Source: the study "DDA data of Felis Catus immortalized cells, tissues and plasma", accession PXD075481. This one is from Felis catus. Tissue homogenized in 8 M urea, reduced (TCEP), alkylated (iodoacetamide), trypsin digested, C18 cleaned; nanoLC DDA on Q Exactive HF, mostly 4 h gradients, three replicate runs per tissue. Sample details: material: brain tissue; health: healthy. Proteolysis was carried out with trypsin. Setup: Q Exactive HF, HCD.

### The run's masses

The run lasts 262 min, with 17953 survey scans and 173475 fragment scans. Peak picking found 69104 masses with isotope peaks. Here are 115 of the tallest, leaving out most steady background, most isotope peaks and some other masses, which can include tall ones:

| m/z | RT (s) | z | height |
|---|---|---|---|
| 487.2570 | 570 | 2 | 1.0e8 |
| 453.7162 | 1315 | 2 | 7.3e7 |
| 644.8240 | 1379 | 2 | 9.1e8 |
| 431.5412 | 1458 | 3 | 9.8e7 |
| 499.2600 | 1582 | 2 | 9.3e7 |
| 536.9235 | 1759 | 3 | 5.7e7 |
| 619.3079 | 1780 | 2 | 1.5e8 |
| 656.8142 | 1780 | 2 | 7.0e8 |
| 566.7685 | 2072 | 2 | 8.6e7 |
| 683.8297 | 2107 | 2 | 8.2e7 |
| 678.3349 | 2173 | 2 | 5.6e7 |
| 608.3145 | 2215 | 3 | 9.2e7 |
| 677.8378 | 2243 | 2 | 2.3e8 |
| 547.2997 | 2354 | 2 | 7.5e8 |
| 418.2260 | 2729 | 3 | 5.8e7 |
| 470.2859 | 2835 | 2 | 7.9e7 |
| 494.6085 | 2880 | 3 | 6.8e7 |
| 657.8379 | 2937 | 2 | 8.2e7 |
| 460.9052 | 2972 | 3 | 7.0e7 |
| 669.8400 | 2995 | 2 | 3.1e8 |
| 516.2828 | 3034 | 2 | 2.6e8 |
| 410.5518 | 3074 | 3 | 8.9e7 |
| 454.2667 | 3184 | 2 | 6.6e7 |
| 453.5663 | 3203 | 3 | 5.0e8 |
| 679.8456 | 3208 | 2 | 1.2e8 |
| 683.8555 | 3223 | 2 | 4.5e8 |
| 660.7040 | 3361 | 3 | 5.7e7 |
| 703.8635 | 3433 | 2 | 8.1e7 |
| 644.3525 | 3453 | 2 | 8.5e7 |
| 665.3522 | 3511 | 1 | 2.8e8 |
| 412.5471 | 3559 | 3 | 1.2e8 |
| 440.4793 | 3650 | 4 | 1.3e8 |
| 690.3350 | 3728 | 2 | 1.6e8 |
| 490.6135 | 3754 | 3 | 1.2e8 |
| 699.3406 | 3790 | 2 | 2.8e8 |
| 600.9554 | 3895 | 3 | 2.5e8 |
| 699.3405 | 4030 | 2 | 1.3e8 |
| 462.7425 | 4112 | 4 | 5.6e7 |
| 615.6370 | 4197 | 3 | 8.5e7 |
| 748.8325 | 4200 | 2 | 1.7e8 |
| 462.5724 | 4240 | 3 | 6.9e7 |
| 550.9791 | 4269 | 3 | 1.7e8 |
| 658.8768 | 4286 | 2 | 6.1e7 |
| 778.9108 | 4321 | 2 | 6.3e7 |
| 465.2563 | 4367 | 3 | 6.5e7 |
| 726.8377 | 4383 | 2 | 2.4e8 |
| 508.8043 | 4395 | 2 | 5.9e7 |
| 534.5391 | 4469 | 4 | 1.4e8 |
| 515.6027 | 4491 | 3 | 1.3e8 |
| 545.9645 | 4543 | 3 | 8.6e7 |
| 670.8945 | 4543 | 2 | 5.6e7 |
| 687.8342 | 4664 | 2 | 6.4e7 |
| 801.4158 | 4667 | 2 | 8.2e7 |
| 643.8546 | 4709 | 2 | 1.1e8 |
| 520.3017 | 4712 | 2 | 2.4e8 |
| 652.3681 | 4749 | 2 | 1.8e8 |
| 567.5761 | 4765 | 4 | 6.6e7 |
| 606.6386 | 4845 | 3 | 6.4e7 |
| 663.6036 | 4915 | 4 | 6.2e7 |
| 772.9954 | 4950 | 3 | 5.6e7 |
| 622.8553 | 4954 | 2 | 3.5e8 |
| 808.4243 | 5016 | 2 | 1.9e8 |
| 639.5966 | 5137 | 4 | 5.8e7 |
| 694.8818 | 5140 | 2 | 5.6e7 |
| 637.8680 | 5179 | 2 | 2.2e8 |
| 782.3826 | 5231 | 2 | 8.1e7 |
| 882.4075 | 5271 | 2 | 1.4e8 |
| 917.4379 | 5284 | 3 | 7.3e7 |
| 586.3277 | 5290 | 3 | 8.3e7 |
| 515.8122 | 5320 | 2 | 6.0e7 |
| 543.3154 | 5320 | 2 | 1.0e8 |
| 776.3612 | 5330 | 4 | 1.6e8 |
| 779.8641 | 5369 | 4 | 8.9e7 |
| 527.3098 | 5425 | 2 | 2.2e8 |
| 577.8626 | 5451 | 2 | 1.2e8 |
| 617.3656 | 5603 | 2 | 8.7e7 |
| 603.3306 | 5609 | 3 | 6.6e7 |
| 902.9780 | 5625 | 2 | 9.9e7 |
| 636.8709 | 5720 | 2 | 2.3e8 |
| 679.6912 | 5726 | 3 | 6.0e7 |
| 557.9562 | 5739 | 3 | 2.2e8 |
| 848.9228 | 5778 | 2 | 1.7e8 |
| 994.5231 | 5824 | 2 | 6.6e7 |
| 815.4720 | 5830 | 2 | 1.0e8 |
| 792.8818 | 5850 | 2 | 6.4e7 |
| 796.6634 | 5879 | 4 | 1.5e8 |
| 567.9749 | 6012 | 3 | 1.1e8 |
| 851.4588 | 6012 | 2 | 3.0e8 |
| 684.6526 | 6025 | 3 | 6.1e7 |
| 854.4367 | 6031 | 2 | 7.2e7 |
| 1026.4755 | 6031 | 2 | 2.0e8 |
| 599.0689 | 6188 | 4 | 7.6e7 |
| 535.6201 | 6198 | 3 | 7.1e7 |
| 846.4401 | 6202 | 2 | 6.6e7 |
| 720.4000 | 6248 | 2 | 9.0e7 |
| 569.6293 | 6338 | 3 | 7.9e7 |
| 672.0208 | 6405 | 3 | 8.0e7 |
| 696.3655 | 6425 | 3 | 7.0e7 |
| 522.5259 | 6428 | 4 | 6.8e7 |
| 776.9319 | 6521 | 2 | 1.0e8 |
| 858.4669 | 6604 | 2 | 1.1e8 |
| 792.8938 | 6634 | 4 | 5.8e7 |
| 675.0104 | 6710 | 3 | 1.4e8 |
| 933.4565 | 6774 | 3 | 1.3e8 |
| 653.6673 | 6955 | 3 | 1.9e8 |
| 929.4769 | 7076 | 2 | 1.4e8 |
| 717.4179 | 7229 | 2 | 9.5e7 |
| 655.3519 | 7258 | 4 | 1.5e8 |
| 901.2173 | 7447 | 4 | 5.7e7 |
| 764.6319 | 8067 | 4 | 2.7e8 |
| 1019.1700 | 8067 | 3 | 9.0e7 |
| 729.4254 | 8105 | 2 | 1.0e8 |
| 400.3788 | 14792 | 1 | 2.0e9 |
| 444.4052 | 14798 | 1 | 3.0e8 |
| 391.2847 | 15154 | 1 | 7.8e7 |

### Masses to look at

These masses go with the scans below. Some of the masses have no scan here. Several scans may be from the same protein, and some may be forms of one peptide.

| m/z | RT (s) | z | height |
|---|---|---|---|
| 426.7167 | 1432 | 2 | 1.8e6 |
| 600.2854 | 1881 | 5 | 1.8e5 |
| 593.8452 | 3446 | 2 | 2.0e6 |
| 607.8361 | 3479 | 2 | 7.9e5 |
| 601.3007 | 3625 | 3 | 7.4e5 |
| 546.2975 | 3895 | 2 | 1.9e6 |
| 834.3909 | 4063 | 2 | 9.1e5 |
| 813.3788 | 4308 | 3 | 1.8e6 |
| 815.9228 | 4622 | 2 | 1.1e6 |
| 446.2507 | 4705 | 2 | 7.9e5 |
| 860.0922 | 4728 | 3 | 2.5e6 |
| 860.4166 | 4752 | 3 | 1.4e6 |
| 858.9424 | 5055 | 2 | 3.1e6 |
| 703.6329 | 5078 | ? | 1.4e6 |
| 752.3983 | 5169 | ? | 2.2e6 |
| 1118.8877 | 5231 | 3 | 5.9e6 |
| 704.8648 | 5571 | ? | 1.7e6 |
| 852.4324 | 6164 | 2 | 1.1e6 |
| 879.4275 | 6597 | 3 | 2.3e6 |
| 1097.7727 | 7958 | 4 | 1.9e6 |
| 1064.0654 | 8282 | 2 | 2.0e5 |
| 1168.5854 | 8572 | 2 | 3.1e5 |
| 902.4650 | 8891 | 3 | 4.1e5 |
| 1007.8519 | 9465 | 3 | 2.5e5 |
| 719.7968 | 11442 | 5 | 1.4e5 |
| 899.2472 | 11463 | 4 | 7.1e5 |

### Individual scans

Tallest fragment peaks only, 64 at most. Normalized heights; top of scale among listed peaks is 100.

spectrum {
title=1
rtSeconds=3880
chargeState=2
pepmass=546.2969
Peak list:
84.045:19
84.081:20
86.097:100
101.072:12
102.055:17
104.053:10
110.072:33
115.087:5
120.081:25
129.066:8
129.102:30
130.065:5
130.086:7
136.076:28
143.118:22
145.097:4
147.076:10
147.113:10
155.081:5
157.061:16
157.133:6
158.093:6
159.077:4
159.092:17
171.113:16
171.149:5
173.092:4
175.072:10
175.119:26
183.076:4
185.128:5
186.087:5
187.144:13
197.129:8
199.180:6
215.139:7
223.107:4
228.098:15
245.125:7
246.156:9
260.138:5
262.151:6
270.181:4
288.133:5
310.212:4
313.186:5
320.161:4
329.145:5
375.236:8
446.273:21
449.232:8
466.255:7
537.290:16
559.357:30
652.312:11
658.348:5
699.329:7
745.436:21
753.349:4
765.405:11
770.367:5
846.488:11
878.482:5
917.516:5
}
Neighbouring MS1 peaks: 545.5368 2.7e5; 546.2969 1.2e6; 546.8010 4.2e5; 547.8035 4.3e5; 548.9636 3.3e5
Peaks accounted for:
| m/z | ion |
|---|---|
| 175.12 | y(1) +R |
| 262.15 | y(2) +S |
| 375.24 | y(3) +L |
| 446.27 | y(4) +A |
| 559.36 | y(5) +L |
| 745.44 | y(6) +W |
| 846.49 | y(7) +T |
| 917.52 | y(8) +A |
| 175.07 | b(2) +SS |
| 158.09 | y(1)-NH3 |
| 245.13 | y(2)-NH3 |
| 157.06 | b(2)-H2O |
| 228.10 | b(3)-H2O |
| 329.15 | b(4)-H2O |
| 147.08 | a(2) |
| 537.29 | prec-H2O^2 |
| 145.10 | internal AT-CO |
| 155.08 | internal AT-H2O |
| 157.13 | internal LA-CO |
| 159.08 | internal SA |
| 173.09 | internal AT |
| 185.13 | internal LA |
| 260.14 | internal TW-CO |
| 288.13 | internal TW |
| 86.10 | imm. L/I |
| 159.09 | imm. W |
Potential peptides:
1) SSATWLALSR	secure

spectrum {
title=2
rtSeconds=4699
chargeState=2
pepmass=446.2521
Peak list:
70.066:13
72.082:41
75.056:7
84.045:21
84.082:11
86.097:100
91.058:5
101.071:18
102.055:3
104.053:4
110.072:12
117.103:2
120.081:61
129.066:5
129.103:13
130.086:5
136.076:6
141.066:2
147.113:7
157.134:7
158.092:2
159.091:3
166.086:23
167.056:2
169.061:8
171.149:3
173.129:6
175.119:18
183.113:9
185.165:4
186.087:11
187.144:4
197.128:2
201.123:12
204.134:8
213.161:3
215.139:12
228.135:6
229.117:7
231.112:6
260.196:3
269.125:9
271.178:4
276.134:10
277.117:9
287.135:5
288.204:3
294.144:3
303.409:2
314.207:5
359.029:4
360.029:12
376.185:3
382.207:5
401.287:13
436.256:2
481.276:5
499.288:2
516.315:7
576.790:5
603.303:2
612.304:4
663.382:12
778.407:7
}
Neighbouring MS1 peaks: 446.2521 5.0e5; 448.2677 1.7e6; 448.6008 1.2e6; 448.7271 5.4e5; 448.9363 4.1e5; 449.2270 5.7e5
Peaks accounted for:
| m/z | ion |
|---|---|
| 175.12 | y(1) +R |
| 288.20 | y(2) +I |
| 401.29 | y(3) +L |
| 516.32 | y(4) +D |
| 663.38 | y(5) +F |
| 778.41 | y(6) +D |
| 229.12 | b(2) +LD |
| 376.19 | b(3) +F |
| 158.09 | y(1)-NH3 |
| 271.18 | y(2)-NH3 |
| 499.29 | y(4)-NH3 |
| 201.12 | a(2) |
| 86.10 | imm. L/I |
| 120.08 | imm. F |
Potential peptides:
1) LDFDLIR	uncertain
2) IDFDIIR	uncertain

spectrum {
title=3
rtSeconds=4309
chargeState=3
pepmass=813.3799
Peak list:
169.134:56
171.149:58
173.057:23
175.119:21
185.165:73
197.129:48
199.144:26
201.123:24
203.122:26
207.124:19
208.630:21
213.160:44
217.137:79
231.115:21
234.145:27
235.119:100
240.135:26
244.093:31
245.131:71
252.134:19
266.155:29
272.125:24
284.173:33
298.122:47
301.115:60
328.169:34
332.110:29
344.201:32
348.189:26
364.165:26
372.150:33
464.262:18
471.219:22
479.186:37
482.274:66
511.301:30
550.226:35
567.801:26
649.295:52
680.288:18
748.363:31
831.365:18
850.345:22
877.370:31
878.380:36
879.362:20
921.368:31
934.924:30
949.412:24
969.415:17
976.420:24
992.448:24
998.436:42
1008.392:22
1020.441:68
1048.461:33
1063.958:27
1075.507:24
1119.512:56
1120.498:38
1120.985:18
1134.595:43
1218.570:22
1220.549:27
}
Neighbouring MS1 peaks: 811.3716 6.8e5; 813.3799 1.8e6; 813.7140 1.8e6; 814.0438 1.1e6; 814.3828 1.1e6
Peaks accounted for:
| m/z | ion |
|---|---|
| 175.12 | y(1) +R |
| 1048.46 | b(27)^2 |
| 949.41 | y(25)-NH3^2 |
Potential peptides:
1) GRGRPPSGGGGLGGDGGGC(+57.02)GGGSGGGGAPR	outside chance

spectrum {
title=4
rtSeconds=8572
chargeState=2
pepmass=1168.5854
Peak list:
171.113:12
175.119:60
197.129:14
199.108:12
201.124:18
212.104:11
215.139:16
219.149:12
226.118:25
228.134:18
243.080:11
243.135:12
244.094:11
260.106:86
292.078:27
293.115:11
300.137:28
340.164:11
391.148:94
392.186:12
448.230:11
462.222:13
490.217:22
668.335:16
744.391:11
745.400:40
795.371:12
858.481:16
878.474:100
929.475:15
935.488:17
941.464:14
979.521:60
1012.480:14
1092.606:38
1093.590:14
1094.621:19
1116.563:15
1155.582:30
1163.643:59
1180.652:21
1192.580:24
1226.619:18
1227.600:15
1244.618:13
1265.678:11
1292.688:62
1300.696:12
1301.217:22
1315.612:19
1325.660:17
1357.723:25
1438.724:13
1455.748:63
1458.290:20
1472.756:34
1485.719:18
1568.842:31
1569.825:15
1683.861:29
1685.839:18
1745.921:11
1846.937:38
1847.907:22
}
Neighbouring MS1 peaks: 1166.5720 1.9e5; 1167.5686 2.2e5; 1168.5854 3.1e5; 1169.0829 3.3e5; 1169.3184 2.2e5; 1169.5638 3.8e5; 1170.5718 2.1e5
Peaks accounted for:
| m/z | ion |
|---|---|
| 175.12 | y(1) +R |
| 668.34 | y(6) |
| 878.47 | y(8) +PI |
| 979.52 | y(9) +T |
| 1092.61 | y(10) +L |
| 1163.64 | y(11) +A |
| 1292.69 | y(12) +E |
| 1455.75 | y(13) +Y |
| 1568.84 | y(14) +L |
| 1683.86 | y(15) +D |
| 1846.94 | y(16) +Y |
| 260.11 | b(2) +VC(+57.02) |
| 391.15 | b(3) +M |
| 490.22 | b(4) +V |
| 1438.72 | y(13)-NH3 |
| 462.22 | a(4) |
| 171.11 | internal TP-CO |
| 197.13 | internal LT-H2O |
| 199.11 | internal TP |
| 201.12 | internal IS |
| 215.14 | internal LT |
| 292.08 | internal C(+57.02)M |
| 293.12 | internal YE |
Potential peptides:
1) VC(+57.02)MVYDLYEALTPISTAYAR	secure
Likely also present: VFEEFNVDLQEELPSLWSR, charge 2, m/z 1169.07; its peaks: y(3) 448.23, y(6) 745.40, y(7) 858.48, y(9) 1116.56

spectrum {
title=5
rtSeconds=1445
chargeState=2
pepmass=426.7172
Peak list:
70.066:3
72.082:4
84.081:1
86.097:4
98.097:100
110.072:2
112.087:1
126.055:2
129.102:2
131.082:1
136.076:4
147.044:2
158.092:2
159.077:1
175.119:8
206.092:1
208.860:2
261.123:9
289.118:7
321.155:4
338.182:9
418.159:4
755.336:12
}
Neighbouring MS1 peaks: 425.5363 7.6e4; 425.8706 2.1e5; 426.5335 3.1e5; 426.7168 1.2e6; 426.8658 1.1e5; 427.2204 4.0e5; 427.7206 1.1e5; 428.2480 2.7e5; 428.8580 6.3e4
Peaks accounted for: nothing assigned
Potential peptides: unknown

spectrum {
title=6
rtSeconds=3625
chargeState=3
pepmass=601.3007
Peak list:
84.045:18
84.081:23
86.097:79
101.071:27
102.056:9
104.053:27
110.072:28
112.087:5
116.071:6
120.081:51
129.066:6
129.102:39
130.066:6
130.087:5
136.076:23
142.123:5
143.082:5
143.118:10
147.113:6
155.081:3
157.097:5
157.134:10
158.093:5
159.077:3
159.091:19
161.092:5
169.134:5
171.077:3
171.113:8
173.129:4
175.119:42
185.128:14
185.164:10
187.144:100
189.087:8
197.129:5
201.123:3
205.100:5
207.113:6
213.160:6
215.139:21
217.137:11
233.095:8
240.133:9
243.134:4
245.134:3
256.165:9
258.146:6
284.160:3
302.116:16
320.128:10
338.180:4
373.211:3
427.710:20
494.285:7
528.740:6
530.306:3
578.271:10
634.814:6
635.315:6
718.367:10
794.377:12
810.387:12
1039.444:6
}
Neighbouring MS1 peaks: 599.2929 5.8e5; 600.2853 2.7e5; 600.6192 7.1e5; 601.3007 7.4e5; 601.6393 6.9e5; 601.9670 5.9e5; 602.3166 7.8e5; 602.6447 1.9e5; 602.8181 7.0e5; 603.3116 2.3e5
Peaks accounted for:
| m/z | ion |
|---|---|
| 175.12 | y(1) +R |
| 494.29 | y(3) +YR |
| 427.71 | y(7)^2 |
| 528.74 | y(9)^2 +SD |
| 578.27 | y(10)^2 +V |
| 634.81 | y(11)^2 +I |
| 794.38 | y(14)^2 +STM |
| 215.14 | b(2) +TL |
| 158.09 | y(1)-NH3 |
| 1039.44 | y(9)-NH3 |
| 197.13 | b(2)-H2O |
| 284.16 | b(3)-H2O |
| 187.14 | a(2) |
| 161.09 | internal ST-CO |
| 171.08 | internal ST-H2O |
| 173.13 | internal LS-CO |
| 185.16 | internal IV-CO |
| 189.09 | internal ST |
| 201.12 | internal LS |
| 205.10 | internal TM-CO |
| 213.16 | internal IV |
| 217.14 | internal MI-CO |
| 233.10 | internal TM |
| 245.13 | internal MI |
| 302.12 | internal STM-H2O |
| 320.13 | internal STM |
| 86.10 | imm. L/I |
| 104.05 | imm. M |
| 112.09 | imm. R-NH3 |
| 136.08 | imm. Y |
| 635.32 | y(11)^2 iso1 |
Potential peptides:
1) TLSTMIVSDTSGDYRR	probable

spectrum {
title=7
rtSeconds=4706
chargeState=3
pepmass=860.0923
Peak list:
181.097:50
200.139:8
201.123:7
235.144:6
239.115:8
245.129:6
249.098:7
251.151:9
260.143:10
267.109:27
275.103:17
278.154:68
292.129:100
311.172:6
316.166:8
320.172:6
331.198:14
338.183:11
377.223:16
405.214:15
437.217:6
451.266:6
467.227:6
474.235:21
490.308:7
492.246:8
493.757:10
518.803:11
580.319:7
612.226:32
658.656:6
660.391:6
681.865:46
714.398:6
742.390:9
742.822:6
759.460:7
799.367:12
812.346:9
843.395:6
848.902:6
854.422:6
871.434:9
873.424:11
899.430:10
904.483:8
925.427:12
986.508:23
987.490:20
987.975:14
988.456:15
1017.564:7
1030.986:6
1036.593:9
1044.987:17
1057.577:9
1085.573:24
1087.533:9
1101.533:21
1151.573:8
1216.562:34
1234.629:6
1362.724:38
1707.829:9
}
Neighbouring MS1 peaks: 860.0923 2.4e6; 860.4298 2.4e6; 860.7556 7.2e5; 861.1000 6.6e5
Peaks accounted for:
| m/z | ion |
|---|---|
| 278.15 | y(2) +MK |
| 377.22 | y(3) +V |
| 490.31 | y(4) +L |
| 1036.59 | y(8) |
| 518.80 | y(8)^2 |
| 1362.72 | y(11) +PND |
| 681.87 | y(11)^2 |
| 1707.83 | y(14) +TED |
| 854.42 | y(14)^2 |
| 1087.53 | y(18)^2 |
| 292.13 | b(2) +YQ |
| 405.21 | b(3) +L |
| 492.25 | b(4) +S |
| 742.39 | b(6) +IH |
| 871.43 | b(7) +E |
| 1101.53 | b(9) +TE |
| 1216.56 | b(10) +D |
| 1044.99 | b(17)^2 |
| 260.14 | y(2)-H2O |
| 275.10 | b(2)-NH3 |
| 474.24 | b(4)-H2O |
| 714.40 | a(6) |
| 201.12 | internal LS |
| 239.12 | internal HE-CO |
| 249.10 | internal HE-H2O |
| 251.15 | internal IH |
| 267.11 | internal HE |
| 320.17 | internal RY |
| 338.18 | internal SIH |
| 451.27 | internal LSIH |
| 467.23 | internal SIHE |
Potential peptides:
1) YQLSIHETEDPNDNRYLLVMK	secure

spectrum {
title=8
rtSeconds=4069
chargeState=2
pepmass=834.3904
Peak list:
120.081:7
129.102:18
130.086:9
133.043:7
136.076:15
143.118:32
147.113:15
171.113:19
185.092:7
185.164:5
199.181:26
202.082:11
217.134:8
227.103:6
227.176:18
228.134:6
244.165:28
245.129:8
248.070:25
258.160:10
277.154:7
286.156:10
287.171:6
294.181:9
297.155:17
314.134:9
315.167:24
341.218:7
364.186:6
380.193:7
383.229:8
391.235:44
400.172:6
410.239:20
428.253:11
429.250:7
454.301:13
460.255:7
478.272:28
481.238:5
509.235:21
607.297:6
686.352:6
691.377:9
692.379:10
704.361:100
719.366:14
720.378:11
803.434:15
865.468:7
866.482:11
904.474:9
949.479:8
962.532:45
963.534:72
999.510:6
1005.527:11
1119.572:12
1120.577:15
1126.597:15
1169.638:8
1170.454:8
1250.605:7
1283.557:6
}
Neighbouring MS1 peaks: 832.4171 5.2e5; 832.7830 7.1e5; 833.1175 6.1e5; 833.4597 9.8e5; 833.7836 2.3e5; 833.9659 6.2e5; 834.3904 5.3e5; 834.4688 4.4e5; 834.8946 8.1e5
Peaks accounted for:
| m/z | ion |
|---|---|
| 147.11 | y(1) +K |
| 294.18 | y(2) +F |
| 391.24 | y(3) +P |
| 478.27 | y(4) +S |
| 704.36 | y(6) +PE |
| 803.43 | y(7) +V |
| 904.47 | y(8) +T |
| 1005.53 | y(9) +T |
| 1119.57 | y(10) +N |
| 1250.61 | y(11) +M |
| 171.11 | b(2) +GI |
| 129.10 | y(1)-H2O |
| 130.09 | y(1)-NH3 |
| 277.15 | y(2)-NH3 |
| 460.26 | y(4)-H2O |
| 686.35 | y(6)-H2O |
| 400.17 | b(4)-H2O |
| 143.12 | a(2) |
| 314.13 | internal PES |
| 120.08 | imm. F |
| 133.04 | imm. C(cam) |
| 1120.58 | y(10) iso1 |
Potential peptides:
1) GISC(+57.02)MNTTVPESPFK	secure
Likely also present: LINSLYPPGQEPIPK, charge 2, m/z 833.48; its peaks: b(2) 227.18, y(2) 244.17, b(3) 341.22, b(4) 428.25, y(4) 454.30, y(9) 962.53

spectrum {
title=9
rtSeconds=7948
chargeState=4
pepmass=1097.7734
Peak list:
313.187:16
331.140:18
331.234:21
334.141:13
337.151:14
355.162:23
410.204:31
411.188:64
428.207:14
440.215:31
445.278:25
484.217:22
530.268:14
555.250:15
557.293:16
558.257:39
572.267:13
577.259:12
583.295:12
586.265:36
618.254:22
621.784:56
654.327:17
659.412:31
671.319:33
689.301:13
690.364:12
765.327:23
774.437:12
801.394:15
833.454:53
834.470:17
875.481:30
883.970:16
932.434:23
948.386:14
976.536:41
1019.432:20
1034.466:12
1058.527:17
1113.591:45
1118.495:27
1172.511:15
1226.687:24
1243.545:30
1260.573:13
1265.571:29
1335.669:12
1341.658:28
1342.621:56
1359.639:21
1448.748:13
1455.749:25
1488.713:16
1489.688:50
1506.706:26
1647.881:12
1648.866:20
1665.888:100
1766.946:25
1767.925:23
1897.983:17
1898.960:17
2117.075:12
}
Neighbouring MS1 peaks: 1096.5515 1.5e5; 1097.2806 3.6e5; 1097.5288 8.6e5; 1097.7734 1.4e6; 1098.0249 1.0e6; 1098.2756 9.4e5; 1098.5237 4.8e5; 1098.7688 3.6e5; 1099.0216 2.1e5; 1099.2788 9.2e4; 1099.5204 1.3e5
Peaks accounted for:
| m/z | ion |
|---|---|
| 331.23 | y(3) +LAK |
| 445.28 | y(4) +N |
| 659.41 | y(6) +TL |
| 774.44 | y(7) +D |
| 875.48 | y(8) +T |
| 976.54 | y(9) +T |
| 1113.59 | y(10) +H |
| 1226.69 | y(11) +L |
| 1455.75 | y(13) +ND |
| 1665.89 | y(15) +PI |
| 833.45 | y(15)^2 |
| 1766.95 | y(16) +T |
| 883.97 | y(16)^2 |
| 1897.98 | y(17) +M |
| 1058.53 | y(19)^2 +SM |
| 313.19 | b(3) +QIA |
| 1260.57 | b(12) |
| 1359.64 | b(13) +V |
| 1506.71 | b(14) +F |
| 1647.88 | y(15)-H2O |
| 1648.87 | y(15)-NH3 |
| 410.20 | b(4)-H2O |
| 411.19 | b(4)-NH3 |
| 558.26 | b(5)-NH3 |
| 689.30 | b(6)-NH3 |
| 1034.47 | b(10)-H2O |
| 1172.51 | b(11)-NH3 |
| 586.27 | b(11)-H2O^2 |
| 1243.55 | b(12)-NH3 |
| 621.78 | b(12)-H2O^2 |
| 1342.62 | b(13)-NH3 |
| 671.32 | b(13)-H2O^2 |
| 1488.71 | b(14)-H2O |
| 1489.69 | b(14)-NH3 |
| 334.14 | internal ADF |
| 440.22 | internal PIND |
| 618.25 | internal PTSSMN |
| 690.36 | internal PINDLH |
Potential peptides:
1) QIADFMASTSHAVFPTSSMNFSMMTPINDLHTTDTLNLAK selected as M+2	favoured
2) QIADFMASTSHAVFPTSSMN(+0.98)FSMMTPINDLHTTDTLNLAK selected as M+1	outside chance

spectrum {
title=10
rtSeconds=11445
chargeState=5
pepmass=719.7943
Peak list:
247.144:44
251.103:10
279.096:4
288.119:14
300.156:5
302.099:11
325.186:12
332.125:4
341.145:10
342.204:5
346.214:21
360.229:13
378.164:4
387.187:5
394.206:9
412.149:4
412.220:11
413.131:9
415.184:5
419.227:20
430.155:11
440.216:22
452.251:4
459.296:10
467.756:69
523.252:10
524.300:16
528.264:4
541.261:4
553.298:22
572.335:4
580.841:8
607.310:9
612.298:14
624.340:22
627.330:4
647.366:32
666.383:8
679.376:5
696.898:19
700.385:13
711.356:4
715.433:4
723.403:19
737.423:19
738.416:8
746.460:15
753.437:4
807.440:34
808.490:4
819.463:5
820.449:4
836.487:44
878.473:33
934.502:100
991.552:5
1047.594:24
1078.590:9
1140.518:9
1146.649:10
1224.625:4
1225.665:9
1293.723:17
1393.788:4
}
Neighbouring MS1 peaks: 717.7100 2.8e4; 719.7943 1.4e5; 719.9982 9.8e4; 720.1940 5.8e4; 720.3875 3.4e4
Peaks accounted for:
| m/z | ion |
|---|---|
| 572.34 | y(4) |
| 700.39 | y(5) +Q |
| 419.23 | y(6)^2 +H |
| 934.50 | y(7) +P |
| 467.76 | y(7)^2 |
| 524.30 | y(8)^2 +I |
| 1146.65 | y(9) +V |
| 1293.72 | y(10) +F |
| 647.37 | y(10)^2 |
| 696.90 | y(11)^2 +V |
| 753.44 | y(12)^2 +L |
| 553.30 | b(5) |
| 666.38 | b(6) +I |
| 737.42 | b(7) +A |
| 836.49 | b(8) +V |
| 1047.59 | b(10) +PN |
| 819.46 | b(8)-NH3 |
| 808.49 | a(8) |
| 247.14 | internal VF |
| 288.12 | internal SEA |
| 300.16 | internal EAV |
| 302.10 | internal DAD |
| 325.19 | internal PNL |
| 341.15 | internal PEN |
| 342.20 | internal DLL |
| 346.21 | internal VFV |
| 360.23 | internal LVF |
| 387.19 | internal SEAV |
| 412.22 | internal PNLS |
| 415.18 | internal DADL |
| 430.16 | internal QDAD |
| 440.22 | internal PENV |
| 459.30 | internal LVFV |
| 541.26 | internal PNLSE |
| 612.30 | internal PNLSEA |
| 624.34 | internal PENVIA |
Potential peptides:
1) LPENVIAVPNLSEAVQDADLLVFVIPHQFIHR selected as M+1	favoured
2) LPENVIAVPN(+0.98)LSEAVQDADLLVFVIPHQFIHR	outside chance
3) LPENVIAVPNLSEAVQ(+0.98)DADLLVFVIPHQFIHR	outside chance

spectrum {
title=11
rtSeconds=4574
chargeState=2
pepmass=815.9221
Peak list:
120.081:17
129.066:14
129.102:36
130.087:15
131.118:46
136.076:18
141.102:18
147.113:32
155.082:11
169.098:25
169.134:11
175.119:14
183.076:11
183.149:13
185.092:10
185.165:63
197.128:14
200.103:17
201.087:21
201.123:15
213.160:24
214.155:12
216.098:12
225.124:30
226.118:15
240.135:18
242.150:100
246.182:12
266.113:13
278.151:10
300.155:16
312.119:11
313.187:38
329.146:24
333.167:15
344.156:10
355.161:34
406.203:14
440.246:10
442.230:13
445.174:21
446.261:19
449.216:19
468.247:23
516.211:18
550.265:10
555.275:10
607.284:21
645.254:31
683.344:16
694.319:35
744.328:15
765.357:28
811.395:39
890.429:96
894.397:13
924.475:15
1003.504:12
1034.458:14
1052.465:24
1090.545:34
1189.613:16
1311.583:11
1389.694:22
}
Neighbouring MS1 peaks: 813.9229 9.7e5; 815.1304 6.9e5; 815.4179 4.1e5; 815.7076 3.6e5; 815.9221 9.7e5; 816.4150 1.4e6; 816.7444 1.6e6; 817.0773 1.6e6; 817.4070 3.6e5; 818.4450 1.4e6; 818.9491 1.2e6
Peaks accounted for:
| m/z | ion |
|---|---|
| 147.11 | y(1) +K |
| 246.18 | y(2) +V |
| 446.26 | y(4) +AE |
| 890.43 | y(8) |
| 1003.50 | y(9) +L |
| 1090.55 | y(10) +S |
| 1189.61 | y(11) +V |
| 1389.69 | y(13) +AE |
| 242.15 | b(2) +IQ |
| 313.19 | b(3) +A |
| 442.23 | b(4) +E |
| 129.10 | y(1)-H2O |
| 130.09 | y(1)-NH3 |
| 225.12 | b(2)-NH3 |
| 214.16 | a(2) |
| 300.16 | internal AEV |
| 329.15 | internal QAE |
| 445.17 | internal PSME |
| 516.21 | internal PSMEA |
| 645.25 | internal PSMEAE |
Potential peptides:
1) IQAEVSLPSMEAEVK	secure
Likely also present: VIPAADLSEQISTAGTEASGTGNMK, charge 3, m/z 816.74; its peaks: b(2) 213.16, y(2) 278.15, y(4) 449.22, y(5) 550.27, y(6) 607.28, y(7) 694.32, y(8) 765.36, y(9) 894.40, y(11) 1052.47, y(14) 1311.58

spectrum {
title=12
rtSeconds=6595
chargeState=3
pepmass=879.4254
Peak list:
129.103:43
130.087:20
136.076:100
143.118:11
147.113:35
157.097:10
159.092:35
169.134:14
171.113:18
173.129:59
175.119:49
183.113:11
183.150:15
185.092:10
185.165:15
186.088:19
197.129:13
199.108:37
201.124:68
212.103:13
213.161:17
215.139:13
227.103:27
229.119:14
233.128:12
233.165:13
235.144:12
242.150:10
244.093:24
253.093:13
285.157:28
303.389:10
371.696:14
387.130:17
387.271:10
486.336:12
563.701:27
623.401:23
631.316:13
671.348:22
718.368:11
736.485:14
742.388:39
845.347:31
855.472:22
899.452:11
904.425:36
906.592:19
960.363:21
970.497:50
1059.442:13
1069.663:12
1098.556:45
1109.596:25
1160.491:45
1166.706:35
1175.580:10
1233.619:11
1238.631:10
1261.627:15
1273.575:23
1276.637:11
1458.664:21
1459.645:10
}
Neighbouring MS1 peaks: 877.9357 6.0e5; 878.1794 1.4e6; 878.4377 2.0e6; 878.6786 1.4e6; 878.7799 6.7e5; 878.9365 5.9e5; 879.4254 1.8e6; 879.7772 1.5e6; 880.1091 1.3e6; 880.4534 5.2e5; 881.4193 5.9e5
Peaks accounted for:
| m/z | ion |
|---|---|
| 147.11 | y(1) +K |
| 718.37 | y(6) |
| 904.43 | y(8) +GE |
| 1175.58 | y(11) +GTI |
| 1276.64 | y(12) +T |
| 671.35 | b(6) |
| 742.39 | b(7) +A |
| 371.70 | b(7)^2 |
| 855.47 | b(8) +I |
| 970.50 | b(9) +D |
| 1098.56 | b(10) +Q |
| 1261.63 | b(11) +Y |
| 631.32 | b(11)^2 |
| 129.10 | y(1)-H2O |
| 130.09 | y(1)-NH3 |
| 1233.62 | a(11) |
| 136.08 | imm. Y |
Potential peptides:
1) RAEISNAIDQYVTGTIGEDEDLVK	probable
Likely also present: TVVGQITVDMMYGGMR, charge 2, m/z 879.42; its peaks: y(1) 175.12, b(2) 201.12, y(7) 845.35, y(9) 1059.44, y(10) 1160.49, y(11) 1273.58, y(13) 1458.66

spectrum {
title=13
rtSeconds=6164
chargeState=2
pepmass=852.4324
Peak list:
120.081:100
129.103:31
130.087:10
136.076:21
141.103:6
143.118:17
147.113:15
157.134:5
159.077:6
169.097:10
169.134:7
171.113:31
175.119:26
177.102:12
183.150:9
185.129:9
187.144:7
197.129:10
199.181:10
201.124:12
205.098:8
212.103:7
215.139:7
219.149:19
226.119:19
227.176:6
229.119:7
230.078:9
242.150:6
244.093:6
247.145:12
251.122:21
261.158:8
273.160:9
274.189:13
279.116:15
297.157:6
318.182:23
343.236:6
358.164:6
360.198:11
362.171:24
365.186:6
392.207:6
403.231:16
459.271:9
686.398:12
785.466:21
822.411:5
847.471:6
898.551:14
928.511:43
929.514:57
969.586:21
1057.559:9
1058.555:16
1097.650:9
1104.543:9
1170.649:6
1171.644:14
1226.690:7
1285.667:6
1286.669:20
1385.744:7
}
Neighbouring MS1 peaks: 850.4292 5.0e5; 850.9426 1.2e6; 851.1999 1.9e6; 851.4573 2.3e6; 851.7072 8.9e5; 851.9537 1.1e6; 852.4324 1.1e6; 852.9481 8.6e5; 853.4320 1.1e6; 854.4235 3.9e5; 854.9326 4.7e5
Peaks accounted for:
| m/z | ion |
|---|---|
| 175.12 | y(1) +R |
| 360.20 | y(3) +AN |
| 459.27 | y(4) +V |
| 686.40 | y(6) +NI |
| 785.47 | y(7) +V |
| 898.55 | y(8) +I |
| 969.59 | y(9) +A |
| 1097.65 | y(10) +Q |
| 1226.69 | y(11) +E |
| 205.10 | b(2) +GF |
| 177.10 | a(2) |
| 120.08 | imm. F |
Potential peptides:
1) GFGTDEQAIVNIVANR	secure
Likely also present: AVFVDLEPTVIDEVR, charge 2, m/z 851.45; its peaks: b(2) 171.11, y(2) 274.19, b(3) 318.18, y(3) 403.23, y(8) 928.51, y(9) 1057.56, y(10) 1170.65, y(11) 1285.67

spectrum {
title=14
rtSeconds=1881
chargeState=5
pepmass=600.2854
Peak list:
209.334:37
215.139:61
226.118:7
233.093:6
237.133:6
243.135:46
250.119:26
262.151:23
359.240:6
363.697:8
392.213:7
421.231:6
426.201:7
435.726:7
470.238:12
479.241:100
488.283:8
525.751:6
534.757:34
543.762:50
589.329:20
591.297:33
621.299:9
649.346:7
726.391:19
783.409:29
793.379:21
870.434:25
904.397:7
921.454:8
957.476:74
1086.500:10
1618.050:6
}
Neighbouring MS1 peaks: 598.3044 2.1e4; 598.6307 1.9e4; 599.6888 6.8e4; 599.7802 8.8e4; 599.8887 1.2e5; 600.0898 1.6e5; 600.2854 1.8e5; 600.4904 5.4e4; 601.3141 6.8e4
Peaks accounted for:
| m/z | ion |
|---|---|
| 870.43 | y(8) |
| 435.73 | y(8)^2 |
| 957.48 | y(9) +S |
| 479.24 | y(9)^2 |
| 921.45 | y(18)^2 |
| 470.24 | y(9)-H2O^2 |
| 534.76 | y(10)-NH3^2 |
Potential peptides:
1) DASPPEERESGGLFSPGTPQSQDGPLGQR selected as M+1	uncertain
2) DASPPEERESGGLFSPGTPQ(+0.98)SQDGPLGQR	outside chance

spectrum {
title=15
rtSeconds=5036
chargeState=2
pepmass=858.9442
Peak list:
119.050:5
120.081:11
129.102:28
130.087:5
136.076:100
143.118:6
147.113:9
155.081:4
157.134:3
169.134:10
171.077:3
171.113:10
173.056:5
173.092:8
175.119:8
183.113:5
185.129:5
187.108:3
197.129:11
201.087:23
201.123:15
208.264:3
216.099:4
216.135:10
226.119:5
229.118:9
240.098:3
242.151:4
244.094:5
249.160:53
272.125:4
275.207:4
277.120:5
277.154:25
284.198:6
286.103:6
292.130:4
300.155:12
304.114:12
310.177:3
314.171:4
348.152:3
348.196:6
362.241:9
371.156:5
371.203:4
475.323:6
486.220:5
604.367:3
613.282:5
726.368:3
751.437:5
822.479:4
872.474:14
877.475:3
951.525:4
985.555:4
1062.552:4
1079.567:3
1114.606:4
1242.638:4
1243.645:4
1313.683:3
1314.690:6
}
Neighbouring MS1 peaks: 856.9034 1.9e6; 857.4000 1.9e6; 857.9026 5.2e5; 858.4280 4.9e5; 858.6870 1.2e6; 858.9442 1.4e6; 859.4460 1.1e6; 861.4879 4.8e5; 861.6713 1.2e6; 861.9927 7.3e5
Peaks accounted for:
| m/z | ion |
|---|---|
| 147.11 | y(1) +K |
| 872.47 | y(8) |
| 985.56 | y(9) +L |
| 1114.61 | y(10) +E |
| 304.11 | b(3) +TSD |
| 129.10 | y(1)-H2O |
| 130.09 | y(1)-NH3 |
| 171.08 | b(2)-H2O |
| 286.10 | b(3)-H2O |
| 486.22 | b(5)-H2O |
Potential peptides:
1) TSDVTVELPSADLELK	probable

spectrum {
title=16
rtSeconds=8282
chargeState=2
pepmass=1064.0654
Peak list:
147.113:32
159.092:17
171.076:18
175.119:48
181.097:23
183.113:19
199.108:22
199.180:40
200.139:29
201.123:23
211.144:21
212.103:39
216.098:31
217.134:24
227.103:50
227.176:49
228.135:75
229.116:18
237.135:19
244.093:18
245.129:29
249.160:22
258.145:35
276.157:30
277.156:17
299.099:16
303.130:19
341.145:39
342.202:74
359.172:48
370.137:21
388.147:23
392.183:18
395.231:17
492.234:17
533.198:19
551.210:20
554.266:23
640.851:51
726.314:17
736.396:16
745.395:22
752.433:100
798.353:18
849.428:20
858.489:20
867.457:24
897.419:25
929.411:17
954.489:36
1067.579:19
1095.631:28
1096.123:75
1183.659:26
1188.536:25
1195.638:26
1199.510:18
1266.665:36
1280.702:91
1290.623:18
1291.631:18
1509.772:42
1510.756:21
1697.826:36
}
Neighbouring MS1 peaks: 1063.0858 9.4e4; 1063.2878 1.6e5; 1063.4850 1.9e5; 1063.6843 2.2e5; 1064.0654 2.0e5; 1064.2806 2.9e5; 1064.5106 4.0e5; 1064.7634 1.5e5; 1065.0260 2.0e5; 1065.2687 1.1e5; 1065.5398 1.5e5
Peaks accounted for:
| m/z | ion |
|---|---|
| 175.12 | y(1) +R |
| 752.43 | y(6) |
| 867.46 | y(7) +D |
| 954.49 | y(8) +S |
| 1067.58 | y(9) +L |
| 1195.64 | y(10) +Q |
| 1266.67 | y(11) +A |
| 1509.77 | y(13) +GW |
| 227.18 | b(2) +LL |
| 342.20 | b(3) +D |
| 199.18 | a(2) |
| 392.18 | internal DLY |
| 159.09 | imm. W |
Potential peptides:
1) LLDLYGWAQLSDTYVTLR	secure

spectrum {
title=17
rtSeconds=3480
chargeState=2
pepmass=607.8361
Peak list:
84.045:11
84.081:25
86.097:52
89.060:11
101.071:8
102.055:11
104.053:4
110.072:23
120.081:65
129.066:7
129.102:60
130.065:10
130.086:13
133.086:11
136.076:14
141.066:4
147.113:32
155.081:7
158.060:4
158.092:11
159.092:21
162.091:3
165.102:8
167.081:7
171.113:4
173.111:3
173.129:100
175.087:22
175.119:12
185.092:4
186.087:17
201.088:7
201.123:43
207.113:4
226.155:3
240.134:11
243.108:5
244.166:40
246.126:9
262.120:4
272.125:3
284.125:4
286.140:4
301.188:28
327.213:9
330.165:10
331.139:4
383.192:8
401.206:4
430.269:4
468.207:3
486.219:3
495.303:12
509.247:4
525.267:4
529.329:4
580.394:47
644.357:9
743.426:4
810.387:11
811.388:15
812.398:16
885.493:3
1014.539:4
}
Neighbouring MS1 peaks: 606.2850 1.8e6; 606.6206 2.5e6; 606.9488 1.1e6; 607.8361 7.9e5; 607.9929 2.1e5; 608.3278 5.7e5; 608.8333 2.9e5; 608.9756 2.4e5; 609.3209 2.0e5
Peaks accounted for:
| m/z | ion |
|---|---|
| 147.11 | y(1) +K |
| 244.17 | y(2) +P |
| 430.27 | y(4) +SV |
| 529.33 | y(5) +V |
| 644.36 | y(6) +D |
| 743.43 | y(7) +V |
| 885.49 | y(9) +AA |
| 1014.54 | y(10) +E |
| 201.12 | b(2) +SL |
| 330.17 | b(3) +E |
| 401.21 | b(4) +A |
| 129.10 | y(1)-H2O |
| 130.09 | y(1)-NH3 |
| 226.16 | y(2)-H2O |
| 383.19 | b(4)-H2O |
| 173.13 | a(2) |
| 272.13 | internal EAA |
| 286.14 | internal AVD |
| 84.05 | imm. E-H2O |
| 84.08 | imm. K-NH3 |
| 86.10 | imm. L/I |
| 102.06 | imm. E |
Potential peptides:
1) SLEAAVDVSVPK	secure

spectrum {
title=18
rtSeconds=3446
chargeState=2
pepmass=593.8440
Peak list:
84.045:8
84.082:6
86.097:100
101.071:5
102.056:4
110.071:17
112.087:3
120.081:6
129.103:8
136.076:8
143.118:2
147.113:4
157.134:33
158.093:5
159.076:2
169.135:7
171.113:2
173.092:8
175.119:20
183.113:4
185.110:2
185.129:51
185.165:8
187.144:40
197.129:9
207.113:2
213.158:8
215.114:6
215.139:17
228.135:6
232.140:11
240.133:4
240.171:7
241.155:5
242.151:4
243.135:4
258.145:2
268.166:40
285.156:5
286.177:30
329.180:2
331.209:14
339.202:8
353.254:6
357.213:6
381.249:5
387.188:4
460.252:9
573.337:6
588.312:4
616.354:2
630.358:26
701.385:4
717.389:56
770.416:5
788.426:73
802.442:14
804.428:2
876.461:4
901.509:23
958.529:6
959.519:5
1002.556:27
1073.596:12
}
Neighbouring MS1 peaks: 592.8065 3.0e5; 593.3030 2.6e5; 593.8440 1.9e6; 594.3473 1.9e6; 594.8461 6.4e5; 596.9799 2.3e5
Peaks accounted for:
| m/z | ion |
|---|---|
| 175.12 | y(1) +R |
| 232.14 | y(2) +G |
| 331.21 | y(3) +V |
| 460.25 | y(4) +E |
| 573.34 | y(5) +L |
| 630.36 | y(6) +G |
| 717.39 | y(7) +S |
| 788.43 | y(8) +A |
| 901.51 | y(9) +L |
| 1002.56 | y(10) +T |
| 1073.60 | y(11) +A |
| 185.13 | b(2) +IA |
| 286.18 | b(3) +T |
| 158.09 | y(1)-NH3 |
| 215.11 | y(2)-NH3 |
| 770.42 | y(8)-H2O |
| 268.17 | b(3)-H2O |
| 381.25 | b(4)-H2O |
| 157.13 | a(2) |
| 143.12 | internal GL-CO |
| 159.08 | internal AS |
| 171.11 | internal GL |
| 173.09 | internal AT |
| 187.14 | internal TL-CO |
| 197.13 | internal TL-H2O |
| 215.14 | internal TL |
| 240.13 | internal SGL-H2O |
| 243.14 | internal LE |
| 258.15 | internal SGL |
| 329.18 | internal LASG |
| 357.21 | internal ATLA |
| 387.19 | internal SGLE |
| 84.05 | imm. E-H2O |
| 86.10 | imm. L/I |
| 102.06 | imm. E |
| 112.09 | imm. R-NH3 |
Potential peptides:
1) IATLASGLEVGR	secure

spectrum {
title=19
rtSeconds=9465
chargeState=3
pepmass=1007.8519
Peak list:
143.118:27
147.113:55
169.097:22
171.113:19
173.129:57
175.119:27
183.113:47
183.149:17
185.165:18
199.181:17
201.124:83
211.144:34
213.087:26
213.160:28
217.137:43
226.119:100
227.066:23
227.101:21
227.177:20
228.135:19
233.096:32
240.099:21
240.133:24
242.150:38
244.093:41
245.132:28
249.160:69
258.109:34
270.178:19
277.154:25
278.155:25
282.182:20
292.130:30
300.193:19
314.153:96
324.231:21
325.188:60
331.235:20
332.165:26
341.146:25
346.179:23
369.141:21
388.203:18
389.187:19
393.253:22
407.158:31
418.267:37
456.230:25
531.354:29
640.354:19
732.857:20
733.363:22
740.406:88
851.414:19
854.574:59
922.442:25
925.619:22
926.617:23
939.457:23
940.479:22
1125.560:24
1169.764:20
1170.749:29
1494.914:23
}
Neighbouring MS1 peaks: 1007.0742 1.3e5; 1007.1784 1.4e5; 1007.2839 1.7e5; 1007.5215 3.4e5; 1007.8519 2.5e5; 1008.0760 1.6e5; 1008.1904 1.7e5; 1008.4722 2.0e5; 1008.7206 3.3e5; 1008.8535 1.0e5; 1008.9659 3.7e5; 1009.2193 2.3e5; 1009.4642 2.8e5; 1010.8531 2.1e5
Peaks accounted for:
| m/z | ion |
|---|---|
| 147.11 | y(1) +K |
| 278.16 | y(2) +M |
| 201.12 | b(2) +VT |
| 332.17 | b(3) +M |
| 388.20 | y(3)-H2O |
| 389.19 | y(3)-NH3 |
| 183.11 | b(2)-H2O |
| 314.15 | b(3)-H2O |
| 173.13 | a(2) |
| 346.18 | internal TMI |
Potential peptides:
1) VTMILQSPVSESFREELEGLIQEQMK	uncertain

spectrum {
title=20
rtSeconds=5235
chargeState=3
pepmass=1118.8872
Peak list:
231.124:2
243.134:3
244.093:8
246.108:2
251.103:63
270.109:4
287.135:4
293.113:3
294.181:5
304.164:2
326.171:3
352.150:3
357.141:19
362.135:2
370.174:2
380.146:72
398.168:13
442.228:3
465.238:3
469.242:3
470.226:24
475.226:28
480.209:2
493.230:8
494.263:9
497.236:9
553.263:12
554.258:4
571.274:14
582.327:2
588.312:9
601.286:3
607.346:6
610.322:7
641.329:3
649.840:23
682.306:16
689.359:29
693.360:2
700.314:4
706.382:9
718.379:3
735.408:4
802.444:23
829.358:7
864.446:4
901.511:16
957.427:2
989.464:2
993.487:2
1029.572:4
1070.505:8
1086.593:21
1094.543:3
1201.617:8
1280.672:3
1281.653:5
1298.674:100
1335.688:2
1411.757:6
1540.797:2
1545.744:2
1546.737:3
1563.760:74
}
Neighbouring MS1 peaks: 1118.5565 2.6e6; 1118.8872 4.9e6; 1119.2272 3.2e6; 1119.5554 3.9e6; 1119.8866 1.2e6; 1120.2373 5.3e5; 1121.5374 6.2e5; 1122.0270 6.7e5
Peaks accounted for:
| m/z | ion |
|---|---|
| 287.14 | y(4)^2 |
| 465.24 | y(7)^2 +SRI |
| 1540.80 | y(14) |
| 1545.74 | y(28)^2 |
| 480.21 | b(4) |
| 700.31 | b(12)-H2O^2 |
Potential peptides:
1) YTQSNSVC(+57.02)YAKN(+0.98)GQVIGIGAGQQSRIHC(+57.02)TR	outside chance
2) YTQSNSVC(+57.02)YAKNGQVIGIGAGQQSRIHC(+57.02)TR selected as M+1	outside chance
3) YTQSN(+0.98)SVC(+57.02)YAKNGQVIGIGAGQQSRIHC(+57.02)TR	outside chance

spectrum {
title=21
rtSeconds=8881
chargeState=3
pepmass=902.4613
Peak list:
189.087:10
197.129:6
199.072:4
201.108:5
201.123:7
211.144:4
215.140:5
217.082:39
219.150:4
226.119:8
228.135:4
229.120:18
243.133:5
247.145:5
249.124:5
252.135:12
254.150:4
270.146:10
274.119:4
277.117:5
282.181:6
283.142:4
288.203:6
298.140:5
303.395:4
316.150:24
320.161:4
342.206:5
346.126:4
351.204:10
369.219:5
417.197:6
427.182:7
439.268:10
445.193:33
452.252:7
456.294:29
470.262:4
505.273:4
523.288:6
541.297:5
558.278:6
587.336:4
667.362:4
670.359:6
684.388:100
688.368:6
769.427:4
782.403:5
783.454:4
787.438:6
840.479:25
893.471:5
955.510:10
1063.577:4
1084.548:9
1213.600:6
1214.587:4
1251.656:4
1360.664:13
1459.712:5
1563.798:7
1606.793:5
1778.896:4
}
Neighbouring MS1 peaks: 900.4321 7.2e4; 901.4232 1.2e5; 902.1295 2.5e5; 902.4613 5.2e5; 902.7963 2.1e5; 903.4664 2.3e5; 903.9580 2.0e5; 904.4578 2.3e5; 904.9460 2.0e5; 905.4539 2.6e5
Peaks accounted for:
| m/z | ion |
|---|---|
| 288.20 | y(2) +LR |
| 456.29 | y(4) +PA |
| 587.34 | y(5) +M |
| 684.39 | y(6) +P |
| 783.45 | y(7) +V |
| 840.48 | y(8) +G |
| 955.51 | y(9) +D |
| 1084.55 | y(10) +E |
| 1213.60 | y(11) +E |
| 1360.66 | y(12) +F |
| 1459.71 | y(13) +V |
| 1606.79 | y(14) +F |
| 1778.90 | y(16) +TA |
| 217.08 | b(2) +SE |
| 316.15 | b(3) +V |
| 445.19 | b(4) +E |
| 558.28 | b(5) +I |
| 439.27 | y(4)-NH3 |
| 667.36 | y(6)-NH3 |
| 199.07 | b(2)-H2O |
| 298.14 | b(3)-H2O |
| 427.18 | b(4)-H2O |
| 189.09 | a(2) |
| 417.20 | a(4) |
| 197.13 | internal VP |
| 201.12 | internal TV |
| 211.14 | internal IP |
| 215.14 | internal EI-CO |
| 219.15 | internal FV-CO |
| 229.12 | internal EV |
| 243.13 | internal EI |
| 247.15 | internal FV |
| 249.12 | internal FE-CO |
| 252.14 | internal PAT-H2O |
| 254.15 | internal GVP |
| 270.15 | internal PAT |
| 277.12 | internal FE |
| 282.18 | internal IPA |
| 320.16 | internal TAF |
| 342.21 | internal VEI |
| 470.26 | internal PATVT |
| 541.30 | internal PATVTA |
Potential peptides:
1) SEVEIPATVTAFVFEEDGVPMPALR selected as M+1	secure

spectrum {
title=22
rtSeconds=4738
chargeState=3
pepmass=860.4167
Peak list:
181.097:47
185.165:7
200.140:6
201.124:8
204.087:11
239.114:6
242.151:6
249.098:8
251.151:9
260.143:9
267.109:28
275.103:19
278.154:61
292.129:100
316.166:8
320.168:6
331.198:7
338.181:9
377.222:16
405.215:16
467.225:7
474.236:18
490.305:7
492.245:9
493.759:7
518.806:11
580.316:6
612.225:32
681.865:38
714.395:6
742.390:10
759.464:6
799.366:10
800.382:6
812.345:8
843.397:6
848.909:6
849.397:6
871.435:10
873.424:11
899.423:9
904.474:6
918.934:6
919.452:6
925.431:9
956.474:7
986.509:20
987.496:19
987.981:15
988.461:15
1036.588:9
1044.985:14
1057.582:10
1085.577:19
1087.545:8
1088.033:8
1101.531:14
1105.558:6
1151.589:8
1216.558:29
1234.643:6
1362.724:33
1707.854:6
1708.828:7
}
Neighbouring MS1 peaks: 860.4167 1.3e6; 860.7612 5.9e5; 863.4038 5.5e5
Peaks accounted for:
| m/z | ion |
|---|---|
| 278.15 | y(2) +MK |
| 377.22 | y(3) +V |
| 490.31 | y(4) +L |
| 1036.59 | y(8) |
| 518.81 | y(8)^2 |
| 1362.72 | y(11) +PND |
| 681.87 | y(11)^2 |
| 1707.85 | y(14) +TED |
| 918.93 | y(15)^2 +E |
| 1087.55 | y(18)^2 +SIH |
| 292.13 | b(2) +YQ |
| 405.22 | b(3) +L |
| 492.25 | b(4) +S |
| 742.39 | b(6) +IH |
| 871.44 | b(7) +E |
| 1101.53 | b(9) +TE |
| 1216.56 | b(10) +D |
| 1044.99 | b(17)^2 |
| 260.14 | y(2)-H2O |
| 275.10 | b(2)-NH3 |
| 474.24 | b(4)-H2O |
| 714.40 | a(6) |
| 201.12 | internal LS |
| 239.11 | internal HE-CO |
| 242.15 | internal QL |
| 249.10 | internal HE-H2O |
| 251.15 | internal IH |
| 267.11 | internal HE |
| 338.18 | internal SIH |
| 467.23 | internal SIHE |
Potential peptides:
1) YQLSIHETEDPNDNRYLLVMK selected as M+1	probable

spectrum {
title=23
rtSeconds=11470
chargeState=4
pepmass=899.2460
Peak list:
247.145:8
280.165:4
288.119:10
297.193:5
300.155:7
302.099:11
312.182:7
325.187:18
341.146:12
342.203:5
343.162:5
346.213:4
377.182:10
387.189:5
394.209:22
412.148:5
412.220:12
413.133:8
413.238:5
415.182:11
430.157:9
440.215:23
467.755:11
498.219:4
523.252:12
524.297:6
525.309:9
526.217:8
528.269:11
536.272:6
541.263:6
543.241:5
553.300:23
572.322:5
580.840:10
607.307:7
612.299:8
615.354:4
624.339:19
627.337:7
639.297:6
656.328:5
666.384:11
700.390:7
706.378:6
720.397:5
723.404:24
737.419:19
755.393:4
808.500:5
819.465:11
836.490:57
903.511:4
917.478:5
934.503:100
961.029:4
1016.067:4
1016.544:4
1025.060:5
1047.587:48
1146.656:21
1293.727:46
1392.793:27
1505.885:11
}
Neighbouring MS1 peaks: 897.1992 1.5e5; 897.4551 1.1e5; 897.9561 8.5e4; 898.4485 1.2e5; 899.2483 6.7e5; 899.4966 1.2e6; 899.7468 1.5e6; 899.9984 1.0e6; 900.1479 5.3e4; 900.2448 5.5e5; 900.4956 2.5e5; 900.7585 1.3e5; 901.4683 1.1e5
Peaks accounted for:
| m/z | ion |
|---|---|
| 312.18 | y(2) +HR |
| 700.39 | y(5) +QFI |
| 934.50 | y(7) +PH |
| 467.76 | y(7)^2 |
| 524.30 | y(8)^2 +I |
| 1146.66 | y(9) +V |
| 1293.73 | y(10) +F |
| 1392.79 | y(11) +V |
| 1505.89 | y(12) +L |
| 553.30 | b(5) |
| 666.38 | b(6) +I |
| 737.42 | b(7) +A |
| 836.49 | b(8) +V |
| 1047.59 | b(10) +PN |
| 917.48 | y(7)-NH3 |
| 536.27 | b(5)-NH3 |
| 720.40 | b(7)-NH3 |
| 819.47 | b(8)-NH3 |
| 808.50 | a(8) |
| 247.15 | internal VF |
| 288.12 | internal SEA |
| 300.16 | internal EAV |
| 302.10 | internal DAD |
| 325.19 | internal PNL |
| 341.15 | internal PEN |
| 342.20 | internal DLL |
| 343.16 | internal ENV |
| 346.21 | internal VFV |
| 387.19 | internal SEAV |
| 412.22 | internal PNLS |
| 413.24 | internal ADLL |
| 415.18 | internal DADL |
| 430.16 | internal QDAD |
| 440.22 | internal PENV |
| 541.26 | internal PNLSE |
| 612.30 | internal PNLSEA |
| 624.34 | internal PENVIA |
Potential peptides:
1) LPENVIAVPNLSEAVQDADLLVFVIPHQFIHR	probable

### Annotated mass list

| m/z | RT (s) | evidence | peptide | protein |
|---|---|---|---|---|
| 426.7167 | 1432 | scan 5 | no label | - |
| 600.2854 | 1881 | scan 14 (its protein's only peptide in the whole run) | DASPPEERESGGLFSPGTPQSQDGPLGQR selected as M+1 (uncertain) | TNKS1BP1, if the peptide is right (rests on one peptide) |
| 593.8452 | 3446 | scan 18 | IATLASGLEVGR | a variant or close relative of Sodium/potassium-transporting ATPase subunit alpha (A0ABI7YVU7) |
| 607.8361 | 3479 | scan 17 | SLEAAVDVSVPK | ALPK3 |
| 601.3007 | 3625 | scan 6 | TLSTMIVSDTSGDYRR | PPP3CB |
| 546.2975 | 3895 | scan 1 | SSATWLALSR | a variant or close relative of Sodium/potassium-transporting ATPase subunit alpha (A0ABI7YVU7) |
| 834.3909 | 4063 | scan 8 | GISC(+57.02)MNTTVPESPFK | PPA1 |
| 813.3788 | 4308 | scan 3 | GRGRPPSGGGGLGGDGGGC(+57.02)GGGSGGGGAPR (only a guess) | - |
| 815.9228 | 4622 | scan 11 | IQAEVSLPSMEAEVK | ALPK3 |
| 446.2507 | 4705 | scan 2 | LDFDLIR (I or L uncertain) | ATIC |
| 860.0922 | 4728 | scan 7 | YQLSIHETEDPNDNRYLLVMK | Sodium/potassium-transporting ATPase subunit alpha (A0ABI7YVU7) |
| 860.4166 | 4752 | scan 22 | YQLSIHETEDPNDNRYLLVMK selected as M+1 | Sodium/potassium-transporting ATPase subunit alpha (A0ABI7YVU7) |
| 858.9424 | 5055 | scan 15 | TSDVTVELPSADLELK | ALPK3 |
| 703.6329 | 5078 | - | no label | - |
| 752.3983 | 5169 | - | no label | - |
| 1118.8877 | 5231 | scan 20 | YTQSNSVC(+57.02)YAKN(+0.98)GQVIGIGAGQQSRIHC(+57.02)TR (only a guess) | ATIC, if the peptide is right |
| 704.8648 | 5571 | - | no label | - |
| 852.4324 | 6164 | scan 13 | GFGTDEQAIVNIVANR | PPP3CB |
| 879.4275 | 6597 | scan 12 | RAEISNAIDQYVTGTIGEDEDLVK | ATIC |
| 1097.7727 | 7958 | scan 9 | QIADFMASTSHAVFPTSSMNFSMMTPINDLHTTDTLNLAK selected as M+2 (uncertain) | ADD2 |
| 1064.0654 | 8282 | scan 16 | LLDLYGWAQLSDTYVTLR | ADD2 |
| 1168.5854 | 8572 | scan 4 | VC(+57.02)MVYDLYEALTPISTAYAR | ATIC |
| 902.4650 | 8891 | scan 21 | SEVEIPATVTAFVFEEDGVPMPALR selected as M+1 | ADD2 |
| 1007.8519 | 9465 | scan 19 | VTMILQSPVSESFREELEGLIQEQMK (uncertain) | a variant or close relative of ADD2, if the peptide is right |
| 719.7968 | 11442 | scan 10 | LPENVIAVPNLSEAVQDADLLVFVIPHQFIHR selected as M+1 (uncertain) | GPD1L |
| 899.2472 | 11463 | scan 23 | LPENVIAVPNLSEAVQDADLLVFVIPHQFIHR | GPD1L |

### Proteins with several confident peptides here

- Scans 1, 7, 18 and 22: 3 peptides of Sodium/potassium-transporting ATPase subunit alpha (LOC101083636, A0ABI7YVU7) or of its close relatives.
- Scans 2, 4 and 12: 3 peptides of Bifunctional purine biosynthesis protein ATIC (ATIC, A0ABI7ZRX7). These scans cover residues 91-97, 286-305 and 484-507 of its 592 residues. Scan 20 may belong here too.
- Scans 6 and 13: 2 peptides of Annexin (PPP3CB, A0ABI7ZKJ9). These scans cover residues 233-248 and 498-513 of its 521 residues.
- Scans 9, 16 and 21: 3 peptides of Class II aldolase/adducin N-terminal domain-containing protein (ADD2, A0ABI7XLS7). These scans cover residues 89-128, 143-160 and 396-420 of its 723 residues. Scan 19 may belong here too.
- Scans 11, 15 and 17: 3 peptides of PDZ domain-containing protein (ALPK3, A0ABI7XKR1). These scans cover residues 832-846, 1170-1181 and 1197-1212 of its 6246 residues.